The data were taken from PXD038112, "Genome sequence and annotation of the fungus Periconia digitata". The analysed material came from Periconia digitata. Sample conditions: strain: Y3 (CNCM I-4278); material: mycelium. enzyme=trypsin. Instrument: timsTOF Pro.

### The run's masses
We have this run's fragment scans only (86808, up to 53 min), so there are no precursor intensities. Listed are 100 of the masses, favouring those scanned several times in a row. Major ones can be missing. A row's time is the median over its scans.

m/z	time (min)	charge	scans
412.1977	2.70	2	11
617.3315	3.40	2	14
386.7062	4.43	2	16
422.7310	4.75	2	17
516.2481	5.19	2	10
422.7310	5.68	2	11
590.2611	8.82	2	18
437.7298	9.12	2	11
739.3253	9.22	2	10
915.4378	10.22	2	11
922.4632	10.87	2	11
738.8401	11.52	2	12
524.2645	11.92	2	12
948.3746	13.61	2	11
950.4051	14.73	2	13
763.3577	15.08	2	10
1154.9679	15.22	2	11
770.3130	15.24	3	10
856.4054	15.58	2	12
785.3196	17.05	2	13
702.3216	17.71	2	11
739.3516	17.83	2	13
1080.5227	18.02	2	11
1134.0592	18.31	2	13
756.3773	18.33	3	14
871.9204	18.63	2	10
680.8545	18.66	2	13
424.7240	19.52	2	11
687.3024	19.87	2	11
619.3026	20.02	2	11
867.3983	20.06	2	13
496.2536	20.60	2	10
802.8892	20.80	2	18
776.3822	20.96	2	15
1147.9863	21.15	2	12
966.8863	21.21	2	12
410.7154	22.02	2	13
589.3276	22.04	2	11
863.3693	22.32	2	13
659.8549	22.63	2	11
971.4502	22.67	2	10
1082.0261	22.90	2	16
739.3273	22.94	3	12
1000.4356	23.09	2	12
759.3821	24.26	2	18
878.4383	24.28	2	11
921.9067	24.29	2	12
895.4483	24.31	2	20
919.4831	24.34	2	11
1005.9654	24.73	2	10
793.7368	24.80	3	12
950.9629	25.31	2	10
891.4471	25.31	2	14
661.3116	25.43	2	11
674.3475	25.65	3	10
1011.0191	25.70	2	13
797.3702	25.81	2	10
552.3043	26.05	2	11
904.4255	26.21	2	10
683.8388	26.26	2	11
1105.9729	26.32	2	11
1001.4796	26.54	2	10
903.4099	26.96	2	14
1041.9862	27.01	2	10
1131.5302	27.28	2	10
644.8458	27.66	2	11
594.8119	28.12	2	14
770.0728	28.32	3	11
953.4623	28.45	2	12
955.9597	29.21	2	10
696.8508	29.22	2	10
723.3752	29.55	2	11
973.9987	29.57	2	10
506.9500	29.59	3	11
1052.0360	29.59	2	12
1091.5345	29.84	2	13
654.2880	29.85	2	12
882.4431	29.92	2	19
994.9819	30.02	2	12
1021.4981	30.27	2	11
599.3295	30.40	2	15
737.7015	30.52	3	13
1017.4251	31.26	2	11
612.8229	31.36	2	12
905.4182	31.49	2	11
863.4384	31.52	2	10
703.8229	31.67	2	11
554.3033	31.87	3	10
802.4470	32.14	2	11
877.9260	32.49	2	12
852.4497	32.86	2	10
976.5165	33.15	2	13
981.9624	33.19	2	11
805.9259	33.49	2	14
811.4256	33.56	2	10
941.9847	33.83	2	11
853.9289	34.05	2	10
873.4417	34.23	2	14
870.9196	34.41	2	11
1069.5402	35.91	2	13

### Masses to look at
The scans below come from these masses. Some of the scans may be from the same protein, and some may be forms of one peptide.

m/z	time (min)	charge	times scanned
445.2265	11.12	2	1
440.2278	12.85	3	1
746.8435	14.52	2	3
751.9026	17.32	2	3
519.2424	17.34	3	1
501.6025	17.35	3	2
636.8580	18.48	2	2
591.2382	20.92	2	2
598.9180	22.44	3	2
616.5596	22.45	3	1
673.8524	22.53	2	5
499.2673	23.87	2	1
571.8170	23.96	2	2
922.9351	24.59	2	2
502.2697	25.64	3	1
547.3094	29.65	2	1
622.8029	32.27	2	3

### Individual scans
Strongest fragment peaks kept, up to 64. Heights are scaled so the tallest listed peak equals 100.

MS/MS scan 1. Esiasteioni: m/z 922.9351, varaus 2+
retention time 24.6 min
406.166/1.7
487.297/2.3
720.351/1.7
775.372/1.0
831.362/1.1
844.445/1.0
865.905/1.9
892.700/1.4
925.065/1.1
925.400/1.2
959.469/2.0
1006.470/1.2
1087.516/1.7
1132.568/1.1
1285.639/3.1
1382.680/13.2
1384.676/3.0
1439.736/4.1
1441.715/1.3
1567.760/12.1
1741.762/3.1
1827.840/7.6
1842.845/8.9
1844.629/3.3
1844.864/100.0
Proposed peptides: {"NYQGPPTQDDEILQAR": 0.99}
Protein: Uncharacterized protein (PDIGIT_LOCUS9362, A0A9W4UL66)
Peaks accounted for: 406.17 b3 | 487.30 y4 | 720.35 y13++ | 775.37 y14-H2O++ | 844.45 y7 | 865.91 y15++ | 959.47 y8 | 1087.52 y9 | 1285.64 y11 | 1382.68 y12 | 1439.74 y13 | 1567.76 y14 | 1844.86 p

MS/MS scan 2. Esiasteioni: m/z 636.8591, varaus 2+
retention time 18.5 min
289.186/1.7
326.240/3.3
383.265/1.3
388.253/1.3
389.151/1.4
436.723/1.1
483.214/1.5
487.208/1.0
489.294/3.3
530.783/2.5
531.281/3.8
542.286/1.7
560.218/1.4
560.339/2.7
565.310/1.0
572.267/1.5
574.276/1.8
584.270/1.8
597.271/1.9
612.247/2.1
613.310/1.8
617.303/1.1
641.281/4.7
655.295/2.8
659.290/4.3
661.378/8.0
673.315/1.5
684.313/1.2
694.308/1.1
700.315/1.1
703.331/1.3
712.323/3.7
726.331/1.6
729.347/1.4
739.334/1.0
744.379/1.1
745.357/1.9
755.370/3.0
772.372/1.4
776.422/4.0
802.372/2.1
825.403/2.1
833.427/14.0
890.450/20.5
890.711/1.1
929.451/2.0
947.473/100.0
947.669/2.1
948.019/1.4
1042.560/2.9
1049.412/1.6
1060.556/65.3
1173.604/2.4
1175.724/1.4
Proposed peptides: unassigned

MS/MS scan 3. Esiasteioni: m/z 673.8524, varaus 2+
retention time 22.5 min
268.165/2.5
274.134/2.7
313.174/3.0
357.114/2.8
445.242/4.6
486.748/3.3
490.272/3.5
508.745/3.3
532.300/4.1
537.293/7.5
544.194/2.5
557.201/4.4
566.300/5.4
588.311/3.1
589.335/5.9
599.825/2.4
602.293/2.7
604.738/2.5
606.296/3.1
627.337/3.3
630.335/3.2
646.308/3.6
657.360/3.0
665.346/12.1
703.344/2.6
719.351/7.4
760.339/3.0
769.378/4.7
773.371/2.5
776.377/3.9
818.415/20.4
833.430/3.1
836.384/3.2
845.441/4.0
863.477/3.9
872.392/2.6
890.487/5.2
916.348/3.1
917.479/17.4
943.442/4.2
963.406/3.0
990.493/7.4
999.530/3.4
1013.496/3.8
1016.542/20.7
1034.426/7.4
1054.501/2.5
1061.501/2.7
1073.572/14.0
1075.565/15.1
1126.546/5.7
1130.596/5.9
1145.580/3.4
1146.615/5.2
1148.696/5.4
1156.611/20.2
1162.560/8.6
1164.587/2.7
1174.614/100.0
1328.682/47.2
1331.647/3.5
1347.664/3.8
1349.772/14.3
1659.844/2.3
Proposed peptides: {"ALQDGPHVVVGTPG": 0.65}
Protein: ATP-dependent RNA helicase eIF4A (PDIGIT_LOCUS2227, A0A9W4XL88), if the peptide is right
Peaks accounted for: 537.29 b11++ | 627.34 b13-H2O++ | 665.35 p-NH3++ | 719.35 b7 | 818.42 b8 | 917.48 b9 | 999.53 b10-NH3 | 1016.54 b10 | 1073.57 b11 | 1145.58 y12-NH3 | 1156.61 b12-H2O | 1174.61 b12

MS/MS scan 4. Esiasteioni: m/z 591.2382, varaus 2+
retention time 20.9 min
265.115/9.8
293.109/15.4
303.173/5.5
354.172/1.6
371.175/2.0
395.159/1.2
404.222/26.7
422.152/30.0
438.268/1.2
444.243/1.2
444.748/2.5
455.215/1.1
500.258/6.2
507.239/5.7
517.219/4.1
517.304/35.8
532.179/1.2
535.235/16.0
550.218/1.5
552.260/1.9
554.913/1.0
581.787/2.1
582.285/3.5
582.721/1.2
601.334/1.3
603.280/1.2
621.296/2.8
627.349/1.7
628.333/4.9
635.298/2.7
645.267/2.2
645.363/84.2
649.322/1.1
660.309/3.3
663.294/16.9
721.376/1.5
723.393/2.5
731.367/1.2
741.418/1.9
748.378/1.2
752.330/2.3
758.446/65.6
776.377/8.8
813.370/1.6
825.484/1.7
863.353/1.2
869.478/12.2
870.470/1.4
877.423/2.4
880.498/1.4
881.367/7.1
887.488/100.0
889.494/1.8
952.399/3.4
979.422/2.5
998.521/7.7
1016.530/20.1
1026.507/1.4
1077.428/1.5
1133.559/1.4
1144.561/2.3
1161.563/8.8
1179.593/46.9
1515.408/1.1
Proposed peptides: {"NDAEMDLDMK": 0.80}
Protein: Lariat debranching enzyme C-terminal domain-containing protein (PDIGIT_LOCUS538, A0A9W4XP81), if the peptide is right
Peaks accounted for: 582.72 p-NH3++ | 603.28 y5-H2O | 621.30 y5 | 752.33 y6 | 863.35 y7-H2O | 881.37 y7 | 952.40 y8
Likely also present: YEELQITAGR/2 at m/z 590.30, with 404.22 y4 | 663.29 b5 | 776.38 b6 | 1016.53 y9

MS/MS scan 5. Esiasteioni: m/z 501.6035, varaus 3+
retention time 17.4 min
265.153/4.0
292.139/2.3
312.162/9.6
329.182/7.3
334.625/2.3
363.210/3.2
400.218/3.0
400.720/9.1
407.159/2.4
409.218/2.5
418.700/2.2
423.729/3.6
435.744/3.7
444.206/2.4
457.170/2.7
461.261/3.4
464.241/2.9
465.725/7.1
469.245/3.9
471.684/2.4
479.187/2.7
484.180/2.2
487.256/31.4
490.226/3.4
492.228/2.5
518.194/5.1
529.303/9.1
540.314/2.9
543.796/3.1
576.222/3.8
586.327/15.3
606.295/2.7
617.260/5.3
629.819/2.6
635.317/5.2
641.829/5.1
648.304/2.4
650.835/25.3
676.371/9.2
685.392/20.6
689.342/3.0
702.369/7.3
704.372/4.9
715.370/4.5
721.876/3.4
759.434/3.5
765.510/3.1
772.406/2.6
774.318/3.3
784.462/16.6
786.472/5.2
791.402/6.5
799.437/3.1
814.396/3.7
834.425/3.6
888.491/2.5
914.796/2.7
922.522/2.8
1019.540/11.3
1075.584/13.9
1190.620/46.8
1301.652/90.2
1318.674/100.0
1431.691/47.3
Proposed peptides: {"ALQDGPHVVVGTPGR": 0.99}
Protein: ATP-dependent RNA helicase eIF4A (PDIGIT_LOCUS2227, A0A9W4XL88)
Peaks accounted for: 292.14 int GPH | 312.16 y3-NH3 | 461.26 y9++ | 469.25 y5-H2O | 487.26 y5 | 529.30 y11-H2O++ | 586.33 y6 | 650.84 y13-H2O++ | 685.39 y7 | 784.46 y8 | 1075.58 y11 | 1190.62 y12 | 1301.65 y13-NH3 | 1318.67 y13

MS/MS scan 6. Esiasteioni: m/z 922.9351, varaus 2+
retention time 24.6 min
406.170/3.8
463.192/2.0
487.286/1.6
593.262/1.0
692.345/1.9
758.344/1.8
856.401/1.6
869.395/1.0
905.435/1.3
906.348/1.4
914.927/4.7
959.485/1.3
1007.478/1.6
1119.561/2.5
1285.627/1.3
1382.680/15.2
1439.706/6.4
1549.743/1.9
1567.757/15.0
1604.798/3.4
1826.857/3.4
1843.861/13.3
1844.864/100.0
The same precursor as scan 1 and at about the same time. Shared peaks include scan 1's b3, y8, y11, y12, y13 and y14.
Proposed peptides: {"NYQGPPTQDDEILQAR": 0.90}
Protein: Uncharacterized protein (PDIGIT_LOCUS9362, A0A9W4UL66)
Peaks accounted for: 406.17 b3 | 463.19 b4 | 758.34 b7 | 959.49 y8 | 1285.63 y11 | 1382.68 y12 | 1439.71 y13 | 1549.74 y14-H2O | 1567.76 y14 | 1844.86 p

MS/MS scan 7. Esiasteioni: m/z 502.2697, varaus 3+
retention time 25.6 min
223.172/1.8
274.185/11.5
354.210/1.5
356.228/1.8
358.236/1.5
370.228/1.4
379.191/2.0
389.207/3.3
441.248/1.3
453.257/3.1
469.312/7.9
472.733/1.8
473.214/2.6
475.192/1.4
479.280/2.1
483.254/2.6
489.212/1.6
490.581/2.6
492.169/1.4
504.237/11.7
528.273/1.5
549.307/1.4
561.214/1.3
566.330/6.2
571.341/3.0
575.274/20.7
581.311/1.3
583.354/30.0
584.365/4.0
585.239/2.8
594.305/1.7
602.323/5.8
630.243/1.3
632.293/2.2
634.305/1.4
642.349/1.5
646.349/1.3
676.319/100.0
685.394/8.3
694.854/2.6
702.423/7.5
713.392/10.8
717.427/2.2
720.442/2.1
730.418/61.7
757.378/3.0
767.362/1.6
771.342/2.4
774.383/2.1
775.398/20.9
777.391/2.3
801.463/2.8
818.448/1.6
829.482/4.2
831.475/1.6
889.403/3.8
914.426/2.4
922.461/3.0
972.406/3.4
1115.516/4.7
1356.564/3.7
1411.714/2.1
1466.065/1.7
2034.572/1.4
Proposed peptides: {"KGVAINFVTADDVR": 0.99}
Protein: ATP-dependent RNA helicase eIF4A (PDIGIT_LOCUS2227, A0A9W4XL88)
Peaks accounted for: 274.19 y2 | 356.23 b4 | 379.19 y7-H2O++ | 389.21 y3 | 469.31 b5 | 504.24 y4 | 566.33 b6-NH3 | 575.27 y5 | 583.35 b6 | 676.32 y6 | 702.42 a7 | 713.39 b7-NH3 | 730.42 b7 | 757.38 y7-H2O | 775.40 y7 | 829.48 b8 | 922.46 y8

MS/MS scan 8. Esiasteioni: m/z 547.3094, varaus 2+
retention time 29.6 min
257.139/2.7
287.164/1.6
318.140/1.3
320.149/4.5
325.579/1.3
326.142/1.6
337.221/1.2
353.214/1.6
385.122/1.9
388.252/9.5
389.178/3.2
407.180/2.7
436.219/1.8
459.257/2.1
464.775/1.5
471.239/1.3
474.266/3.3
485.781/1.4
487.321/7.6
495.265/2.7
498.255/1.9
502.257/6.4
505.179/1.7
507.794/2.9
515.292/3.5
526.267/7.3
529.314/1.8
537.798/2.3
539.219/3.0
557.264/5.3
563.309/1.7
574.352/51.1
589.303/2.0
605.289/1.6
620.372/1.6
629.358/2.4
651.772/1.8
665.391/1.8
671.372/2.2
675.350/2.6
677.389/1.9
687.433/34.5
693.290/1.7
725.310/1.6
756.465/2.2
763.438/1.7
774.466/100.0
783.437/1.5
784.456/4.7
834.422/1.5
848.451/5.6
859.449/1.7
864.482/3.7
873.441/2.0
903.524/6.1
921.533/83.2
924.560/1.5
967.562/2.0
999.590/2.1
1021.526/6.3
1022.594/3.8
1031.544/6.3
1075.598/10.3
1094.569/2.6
Proposed peptides: {"ATFSISVLQK": 0.99}
Protein: ATP-dependent RNA helicase eIF4A (PDIGIT_LOCUS2227, A0A9W4XL88)
Peaks accounted for: 388.25 y3 | 389.18 b4-H2O | 487.32 y4 | 502.26 b5-H2O | 574.35 y5 | 687.43 y6 | 774.47 y7 | 903.52 y8-H2O | 921.53 y8

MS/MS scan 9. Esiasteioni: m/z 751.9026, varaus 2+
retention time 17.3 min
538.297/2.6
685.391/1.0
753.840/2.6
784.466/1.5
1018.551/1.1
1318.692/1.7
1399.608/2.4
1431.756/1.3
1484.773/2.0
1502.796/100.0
The same neutral mass as scan 5, in a different charge state and at about the same time. The peaks in common include that scan's y7, y8 and y13.
Proposed peptides: {"ALQDGPHVVVGTPGR": 0.90}
Protein: ATP-dependent RNA helicase eIF4A (PDIGIT_LOCUS2227, A0A9W4XL88)
Peaks accounted for: 538.30 y11++ | 685.39 y7 | 784.47 y8 | 1018.55 y10 | 1318.69 y13 | 1431.76 y14 | 1502.80 p

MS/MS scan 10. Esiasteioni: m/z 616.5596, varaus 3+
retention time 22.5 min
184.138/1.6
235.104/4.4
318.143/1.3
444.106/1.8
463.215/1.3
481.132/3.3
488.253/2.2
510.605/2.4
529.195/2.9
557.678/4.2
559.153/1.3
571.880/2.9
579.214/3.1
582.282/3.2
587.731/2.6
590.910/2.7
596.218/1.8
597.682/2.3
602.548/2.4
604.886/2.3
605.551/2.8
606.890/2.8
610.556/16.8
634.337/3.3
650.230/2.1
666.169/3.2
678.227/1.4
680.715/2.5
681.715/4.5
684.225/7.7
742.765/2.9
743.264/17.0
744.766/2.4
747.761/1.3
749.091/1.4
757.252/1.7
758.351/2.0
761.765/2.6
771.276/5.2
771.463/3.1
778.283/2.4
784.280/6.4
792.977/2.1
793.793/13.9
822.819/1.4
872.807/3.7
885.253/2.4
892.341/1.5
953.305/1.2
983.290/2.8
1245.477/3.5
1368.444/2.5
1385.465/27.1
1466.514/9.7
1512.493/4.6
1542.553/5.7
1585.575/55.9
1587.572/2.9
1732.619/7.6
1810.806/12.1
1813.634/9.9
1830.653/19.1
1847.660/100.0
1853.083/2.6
Proposed peptides: unassigned

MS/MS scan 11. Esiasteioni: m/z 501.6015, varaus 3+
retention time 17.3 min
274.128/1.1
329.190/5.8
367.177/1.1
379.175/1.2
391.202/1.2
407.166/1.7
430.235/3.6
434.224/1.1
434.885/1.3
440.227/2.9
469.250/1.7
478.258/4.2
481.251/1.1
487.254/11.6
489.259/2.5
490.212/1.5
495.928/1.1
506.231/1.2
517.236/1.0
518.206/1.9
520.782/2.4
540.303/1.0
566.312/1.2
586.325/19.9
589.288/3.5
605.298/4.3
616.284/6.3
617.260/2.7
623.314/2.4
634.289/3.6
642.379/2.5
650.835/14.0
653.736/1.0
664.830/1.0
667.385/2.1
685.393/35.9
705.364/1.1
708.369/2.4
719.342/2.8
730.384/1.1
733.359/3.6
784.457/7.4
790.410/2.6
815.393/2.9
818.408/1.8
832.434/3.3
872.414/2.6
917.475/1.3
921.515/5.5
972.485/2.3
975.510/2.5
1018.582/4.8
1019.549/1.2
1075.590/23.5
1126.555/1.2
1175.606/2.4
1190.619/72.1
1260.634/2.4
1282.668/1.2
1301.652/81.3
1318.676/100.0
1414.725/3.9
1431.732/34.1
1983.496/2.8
Same precursor as scan 5 and at about the same time. Recurring here: that scan's y5, y6, y7, y8, y11, y12 and y13.
Proposed peptides: {"ALQDGPHVVVGTPGR": 0.99}
Protein: ATP-dependent RNA helicase eIF4A (PDIGIT_LOCUS2227, A0A9W4XL88)
Peaks accounted for: 329.19 y3 | 391.20 int GPHV | 407.17 int DGPH | 430.24 y4 | 440.23 y13+++ | 469.25 y5-H2O | 487.25 y5 | 495.93 p-NH3+++ | 586.33 y6 | 650.84 y13-H2O++ | 667.39 y7-H2O | 685.39 y7 | 719.34 b7 | 784.46 y8 | 790.41 a8 | 818.41 b8 | 917.48 b9 | 921.52 y9 | 1018.58 y10 | 1075.59 y11 | 1190.62 y12 | 1301.65 y13-NH3 | 1318.68 y13 | 1414.73 y14-NH3

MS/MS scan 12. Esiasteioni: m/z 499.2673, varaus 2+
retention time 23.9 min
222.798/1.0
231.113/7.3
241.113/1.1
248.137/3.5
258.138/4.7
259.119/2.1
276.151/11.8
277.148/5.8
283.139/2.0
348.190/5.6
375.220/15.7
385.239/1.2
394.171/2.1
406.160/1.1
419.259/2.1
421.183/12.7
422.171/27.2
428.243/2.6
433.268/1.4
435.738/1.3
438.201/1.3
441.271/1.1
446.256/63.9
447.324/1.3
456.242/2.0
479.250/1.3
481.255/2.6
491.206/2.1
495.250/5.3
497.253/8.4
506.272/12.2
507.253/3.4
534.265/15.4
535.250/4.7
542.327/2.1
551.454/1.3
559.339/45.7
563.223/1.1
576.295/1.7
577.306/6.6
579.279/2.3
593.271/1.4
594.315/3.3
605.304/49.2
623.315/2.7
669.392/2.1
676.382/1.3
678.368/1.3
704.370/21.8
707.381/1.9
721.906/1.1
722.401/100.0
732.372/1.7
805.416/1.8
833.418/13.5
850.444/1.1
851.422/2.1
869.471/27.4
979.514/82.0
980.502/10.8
Proposed peptides: {"QFYIAVEK": 0.99}
Protein: ATP-dependent RNA helicase eIF4A (PDIGIT_LOCUS2227, A0A9W4XL88)
Peaks accounted for: 248.14 a2 | 258.14 y2-H2O | 276.15 y2 | 348.19 int YIA | 375.22 y3 | 421.18 b3-H2O | 422.17 b3-NH3 | 428.24 y4-H2O | 446.26 y4 | 534.27 b4-H2O | 535.25 b4-NH3 | 559.34 y5 | 605.30 b5-H2O | 623.32 b5 | 704.37 b6-H2O | 722.40 y6 | 833.42 b7-H2O | 851.42 b7 | 869.47 y7

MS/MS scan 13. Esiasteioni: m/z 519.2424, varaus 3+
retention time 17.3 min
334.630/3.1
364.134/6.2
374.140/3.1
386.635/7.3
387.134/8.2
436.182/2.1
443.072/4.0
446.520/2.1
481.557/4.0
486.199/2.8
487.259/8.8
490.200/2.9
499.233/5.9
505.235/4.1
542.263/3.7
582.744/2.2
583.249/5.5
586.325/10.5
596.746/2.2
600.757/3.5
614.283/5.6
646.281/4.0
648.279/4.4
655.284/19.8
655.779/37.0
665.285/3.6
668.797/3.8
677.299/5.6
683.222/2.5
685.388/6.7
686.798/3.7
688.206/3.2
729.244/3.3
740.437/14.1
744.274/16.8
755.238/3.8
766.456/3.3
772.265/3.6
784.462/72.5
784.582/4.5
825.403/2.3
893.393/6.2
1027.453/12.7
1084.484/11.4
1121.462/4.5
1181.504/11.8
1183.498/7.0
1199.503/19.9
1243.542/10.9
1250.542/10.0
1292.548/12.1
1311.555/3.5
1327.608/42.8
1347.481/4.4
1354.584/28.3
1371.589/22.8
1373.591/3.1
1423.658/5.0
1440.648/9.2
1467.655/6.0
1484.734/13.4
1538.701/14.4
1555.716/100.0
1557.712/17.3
Proposed peptides: unassigned

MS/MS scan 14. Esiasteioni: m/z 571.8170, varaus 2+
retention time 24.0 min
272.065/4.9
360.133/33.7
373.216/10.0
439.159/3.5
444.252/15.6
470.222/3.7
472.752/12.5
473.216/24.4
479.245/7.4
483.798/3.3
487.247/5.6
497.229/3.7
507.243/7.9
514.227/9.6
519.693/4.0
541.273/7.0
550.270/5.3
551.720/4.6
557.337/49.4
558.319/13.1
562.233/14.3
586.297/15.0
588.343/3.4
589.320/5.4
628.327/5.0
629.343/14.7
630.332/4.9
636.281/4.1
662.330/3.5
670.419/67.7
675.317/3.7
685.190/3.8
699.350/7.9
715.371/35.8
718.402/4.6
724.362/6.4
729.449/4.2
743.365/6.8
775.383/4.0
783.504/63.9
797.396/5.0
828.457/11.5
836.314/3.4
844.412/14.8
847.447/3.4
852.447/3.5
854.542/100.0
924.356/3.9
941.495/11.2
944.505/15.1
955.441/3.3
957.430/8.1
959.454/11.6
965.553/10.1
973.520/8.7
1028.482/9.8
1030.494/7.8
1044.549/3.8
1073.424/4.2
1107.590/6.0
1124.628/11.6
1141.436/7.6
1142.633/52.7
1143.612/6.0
Proposed peptides: {"C(+57.02)QALILAPTR": 0.99}
Protein: ATP-dependent RNA helicase eIF4A (PDIGIT_LOCUS2227, A0A9W4XL88)
Peaks accounted for: 272.07 b2-NH3 | 360.13 b3 | 373.22 y3 | 444.25 y4 | 473.22 b4 | 557.34 y5 | 586.30 b5 | 670.42 y6 | 783.50 y7 | 854.54 y8 | 1142.63 p

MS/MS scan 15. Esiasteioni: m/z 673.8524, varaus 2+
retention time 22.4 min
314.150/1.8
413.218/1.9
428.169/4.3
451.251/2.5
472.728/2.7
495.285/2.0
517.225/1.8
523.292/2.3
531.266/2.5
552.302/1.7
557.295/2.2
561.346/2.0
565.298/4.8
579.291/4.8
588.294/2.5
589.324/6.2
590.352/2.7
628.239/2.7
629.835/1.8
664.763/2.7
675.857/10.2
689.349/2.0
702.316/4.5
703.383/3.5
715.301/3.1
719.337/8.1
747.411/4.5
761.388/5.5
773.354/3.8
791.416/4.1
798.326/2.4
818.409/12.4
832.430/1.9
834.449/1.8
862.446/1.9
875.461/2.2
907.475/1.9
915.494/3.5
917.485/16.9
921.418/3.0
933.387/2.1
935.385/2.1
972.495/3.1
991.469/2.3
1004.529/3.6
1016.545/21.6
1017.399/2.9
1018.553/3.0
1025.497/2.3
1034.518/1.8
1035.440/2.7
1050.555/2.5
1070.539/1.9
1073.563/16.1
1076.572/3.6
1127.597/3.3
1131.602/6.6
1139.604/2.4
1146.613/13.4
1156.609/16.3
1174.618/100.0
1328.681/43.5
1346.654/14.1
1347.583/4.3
Compared with scan 11, the neutral mass is about 156.09 Da lighter. The peaks in common include scan 11's b7, b8 and b9. Moved by the same mass: scan 11's y12 to 1034.52 (y11 here).
Proposed peptides: {"ALQDGPHVVVGTPG": 0.99}
Protein: ATP-dependent RNA helicase eIF4A (PDIGIT_LOCUS2227, A0A9W4XL88)
Peaks accounted for: 451.25 y10-H2O++ | 579.29 b12-NH3++ | 702.32 b7-NH3 | 719.34 b7 | 747.41 y8-H2O | 818.41 b8 | 917.49 b9 | 1016.55 b10 | 1034.52 y11 | 1073.56 b11 | 1146.61 a12 | 1156.61 b12-H2O | 1174.62 b12

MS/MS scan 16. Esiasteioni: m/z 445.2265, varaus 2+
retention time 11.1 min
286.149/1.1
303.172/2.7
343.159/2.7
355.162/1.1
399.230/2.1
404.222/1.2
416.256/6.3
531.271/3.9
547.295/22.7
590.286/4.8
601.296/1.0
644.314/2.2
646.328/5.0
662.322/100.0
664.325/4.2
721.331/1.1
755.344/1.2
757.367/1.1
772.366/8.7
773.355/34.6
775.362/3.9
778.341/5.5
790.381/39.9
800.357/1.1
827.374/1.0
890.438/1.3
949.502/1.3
Proposed peptides: {"VQDMIQR": 0.99}
Protein: ATP-dependent RNA helicase eIF4A (PDIGIT_LOCUS2227, A0A9W4XL88)
Peaks accounted for: 286.15 y2-NH3 | 303.17 y2 | 343.16 b3 | 399.23 y3-NH3 | 416.26 y3 | 547.30 y4 | 644.31 y5-H2O | 662.32 y5 | 772.37 y6-H2O | 773.36 y6-NH3 | 790.38 y6

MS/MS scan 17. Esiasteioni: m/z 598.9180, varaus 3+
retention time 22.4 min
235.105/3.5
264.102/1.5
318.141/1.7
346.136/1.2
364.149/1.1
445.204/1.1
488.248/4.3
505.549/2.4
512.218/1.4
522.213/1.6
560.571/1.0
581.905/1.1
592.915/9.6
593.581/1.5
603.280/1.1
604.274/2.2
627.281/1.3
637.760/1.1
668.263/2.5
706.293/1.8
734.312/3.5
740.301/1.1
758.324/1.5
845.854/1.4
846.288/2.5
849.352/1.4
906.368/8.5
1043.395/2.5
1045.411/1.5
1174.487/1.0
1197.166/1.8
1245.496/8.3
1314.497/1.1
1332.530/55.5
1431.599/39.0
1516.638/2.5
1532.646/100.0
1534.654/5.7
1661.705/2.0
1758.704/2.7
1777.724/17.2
Proposed peptides: {"DFTVSAMHGDMDQGQR": 0.99}
Protein: ATP-dependent RNA helicase eIF4A (PDIGIT_LOCUS2227, A0A9W4XL88)
Peaks accounted for: 235.11 a2 | 346.14 b3-H2O | 364.15 b3 | 445.20 b8++ | 488.25 y4 | 522.21 y9++ | 592.92 p-H2O+++ | 603.28 y5 | 734.31 y6 | 758.32 y14-NH3++ | 849.35 y7 | 906.37 y8 | 1174.49 y10 | 1245.50 y11 | 1314.50 y12-H2O | 1332.53 y12 | 1431.60 y13 | 1532.65 y14 | 1661.71 y15-H2O

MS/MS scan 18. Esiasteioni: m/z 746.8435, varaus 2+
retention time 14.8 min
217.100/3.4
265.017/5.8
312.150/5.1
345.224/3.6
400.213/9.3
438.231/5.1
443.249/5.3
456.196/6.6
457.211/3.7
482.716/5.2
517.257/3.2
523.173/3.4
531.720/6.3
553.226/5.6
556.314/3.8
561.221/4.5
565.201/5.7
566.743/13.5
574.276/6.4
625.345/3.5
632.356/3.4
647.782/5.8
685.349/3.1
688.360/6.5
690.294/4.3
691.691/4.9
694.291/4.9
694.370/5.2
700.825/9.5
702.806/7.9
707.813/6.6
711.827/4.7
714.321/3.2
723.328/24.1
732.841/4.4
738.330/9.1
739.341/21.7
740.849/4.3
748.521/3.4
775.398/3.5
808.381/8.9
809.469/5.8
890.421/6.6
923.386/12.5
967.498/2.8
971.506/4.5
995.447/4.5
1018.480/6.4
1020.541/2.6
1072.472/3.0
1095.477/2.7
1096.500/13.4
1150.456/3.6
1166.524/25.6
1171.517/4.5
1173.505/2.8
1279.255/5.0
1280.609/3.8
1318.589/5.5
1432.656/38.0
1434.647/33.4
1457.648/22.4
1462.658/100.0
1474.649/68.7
Proposed peptides: none found

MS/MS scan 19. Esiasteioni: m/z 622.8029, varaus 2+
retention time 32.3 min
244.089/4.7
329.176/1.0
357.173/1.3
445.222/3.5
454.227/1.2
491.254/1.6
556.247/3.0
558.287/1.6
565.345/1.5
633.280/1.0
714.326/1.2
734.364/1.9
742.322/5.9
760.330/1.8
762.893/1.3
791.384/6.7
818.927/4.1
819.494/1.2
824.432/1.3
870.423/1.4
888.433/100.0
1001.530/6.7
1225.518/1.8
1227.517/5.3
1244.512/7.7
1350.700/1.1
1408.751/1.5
Proposed peptides: {"DGAIPGSQWWK": 0.90}
Protein: Uncharacterized protein (PDIGIT_LOCUS9362, A0A9W4UL66)
Peaks accounted for: 244.09 b3 | 357.17 b4 | 454.23 b5 | 556.25 int PGSQW | 734.36 y5 | 791.38 y6 | 870.42 y7-H2O | 888.43 y7 | 1001.53 y8

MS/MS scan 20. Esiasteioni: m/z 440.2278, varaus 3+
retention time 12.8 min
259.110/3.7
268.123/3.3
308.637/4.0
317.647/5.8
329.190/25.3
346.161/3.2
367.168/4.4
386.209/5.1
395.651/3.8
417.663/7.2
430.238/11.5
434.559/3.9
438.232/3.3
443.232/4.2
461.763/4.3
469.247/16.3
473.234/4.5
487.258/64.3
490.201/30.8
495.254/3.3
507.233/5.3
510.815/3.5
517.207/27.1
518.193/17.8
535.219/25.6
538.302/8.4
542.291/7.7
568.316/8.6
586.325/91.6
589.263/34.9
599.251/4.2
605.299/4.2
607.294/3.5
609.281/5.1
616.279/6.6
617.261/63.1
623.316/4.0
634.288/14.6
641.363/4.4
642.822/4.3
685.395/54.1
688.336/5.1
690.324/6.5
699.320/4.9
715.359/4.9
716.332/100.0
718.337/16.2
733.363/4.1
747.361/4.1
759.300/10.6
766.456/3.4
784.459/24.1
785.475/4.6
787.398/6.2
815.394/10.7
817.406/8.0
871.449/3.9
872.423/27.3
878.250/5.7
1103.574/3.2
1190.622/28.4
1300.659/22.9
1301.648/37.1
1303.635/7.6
Against scan 11, the neutral mass is about 184.12 Da lighter. Recurring here: that scan's y3, y4, y5, y6, y7, y8 and y12. Moved by the same mass: that scan's b7 to 535.22 (b5 here), b8 to 634.29 (b6 here), b9 to 733.36 (b7 here).
Proposed peptides: {"QDGPHVVVGTPGR": 0.99}
Protein: ATP-dependent RNA helicase eIF4A (PDIGIT_LOCUS2227, A0A9W4XL88)
Peaks accounted for: 259.11 b5-H2O++ | 308.64 b6-H2O++ | 317.65 b6++ | 329.19 y3 | 430.24 y4 | 434.56 p-NH3+++ | 469.25 y5-H2O | 487.26 y5 | 517.21 b5-H2O | 518.19 b5-NH3 | 535.22 b5 | 538.30 y11++ | 568.32 y6-H2O | 586.33 y6 | 616.28 b6-H2O | 617.26 b6-NH3 | 634.29 b6 | 685.40 y7 | 716.33 b7-NH3 | 733.36 b7 | 766.46 y8-H2O | 784.46 y8 | 815.39 b8-NH3 | 871.45 b9-H2O | 872.42 b9-NH3 | 1190.62 y12

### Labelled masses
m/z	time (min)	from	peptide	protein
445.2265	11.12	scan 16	VQDMIQR	ATP-dependent RNA helicase eIF4A (A0A9W4XL88)
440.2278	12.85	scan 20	QDGPHVVVGTPGR	ATP-dependent RNA helicase eIF4A (A0A9W4XL88)
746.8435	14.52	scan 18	unknown	-
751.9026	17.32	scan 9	ALQDGPHVVVGTPGR	ATP-dependent RNA helicase eIF4A (A0A9W4XL88)
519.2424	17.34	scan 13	unknown	-
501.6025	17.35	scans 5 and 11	ALQDGPHVVVGTPGR	ATP-dependent RNA helicase eIF4A (A0A9W4XL88)
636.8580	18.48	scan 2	unknown	-
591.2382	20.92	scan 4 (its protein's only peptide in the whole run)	NDAEMDLDMK (uncertain)	Lariat debranching enzyme C-terminal domain-containing protein (A0A9W4XP81), if the peptide is right (rests on one peptide)
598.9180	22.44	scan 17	DFTVSAMHGDMDQGQR	ATP-dependent RNA helicase eIF4A (A0A9W4XL88)
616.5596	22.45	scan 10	unknown	-
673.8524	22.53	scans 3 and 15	ALQDGPHVVVGTPG	ATP-dependent RNA helicase eIF4A (A0A9W4XL88)
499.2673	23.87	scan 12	QFYIAVEK	ATP-dependent RNA helicase eIF4A (A0A9W4XL88)
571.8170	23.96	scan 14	C(+57.02)QALILAPTR	ATP-dependent RNA helicase eIF4A (A0A9W4XL88)
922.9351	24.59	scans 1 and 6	NYQGPPTQDDEILQAR	Uncharacterized protein (A0A9W4UL66)
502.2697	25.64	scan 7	KGVAINFVTADDVR	ATP-dependent RNA helicase eIF4A (A0A9W4XL88)
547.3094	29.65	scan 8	ATFSISVLQK	ATP-dependent RNA helicase eIF4A (A0A9W4XL88)
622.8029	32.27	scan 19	DGAIPGSQWWK	Uncharacterized protein (A0A9W4UL66)

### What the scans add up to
- Scans 1, 6 and 19: 2 peptides of Uncharacterized protein (PDIGIT_LOCUS9362, A0A9W4UL66). These scans cover residues 397-407 and 538-553 of its 565 residues.
- Scans 5, 7, 8, 9, 11, 12, 14, 15, 16, 17 and 20: 9 peptides of ATP-dependent RNA helicase eIF4A (PDIGIT_LOCUS2227, A0A9W4XL88). These scans cover residues 75-84, 92-101, 137-158, 238-245, 286-301 and 359-372 of its 396 residues. Scan 3 may belong here too.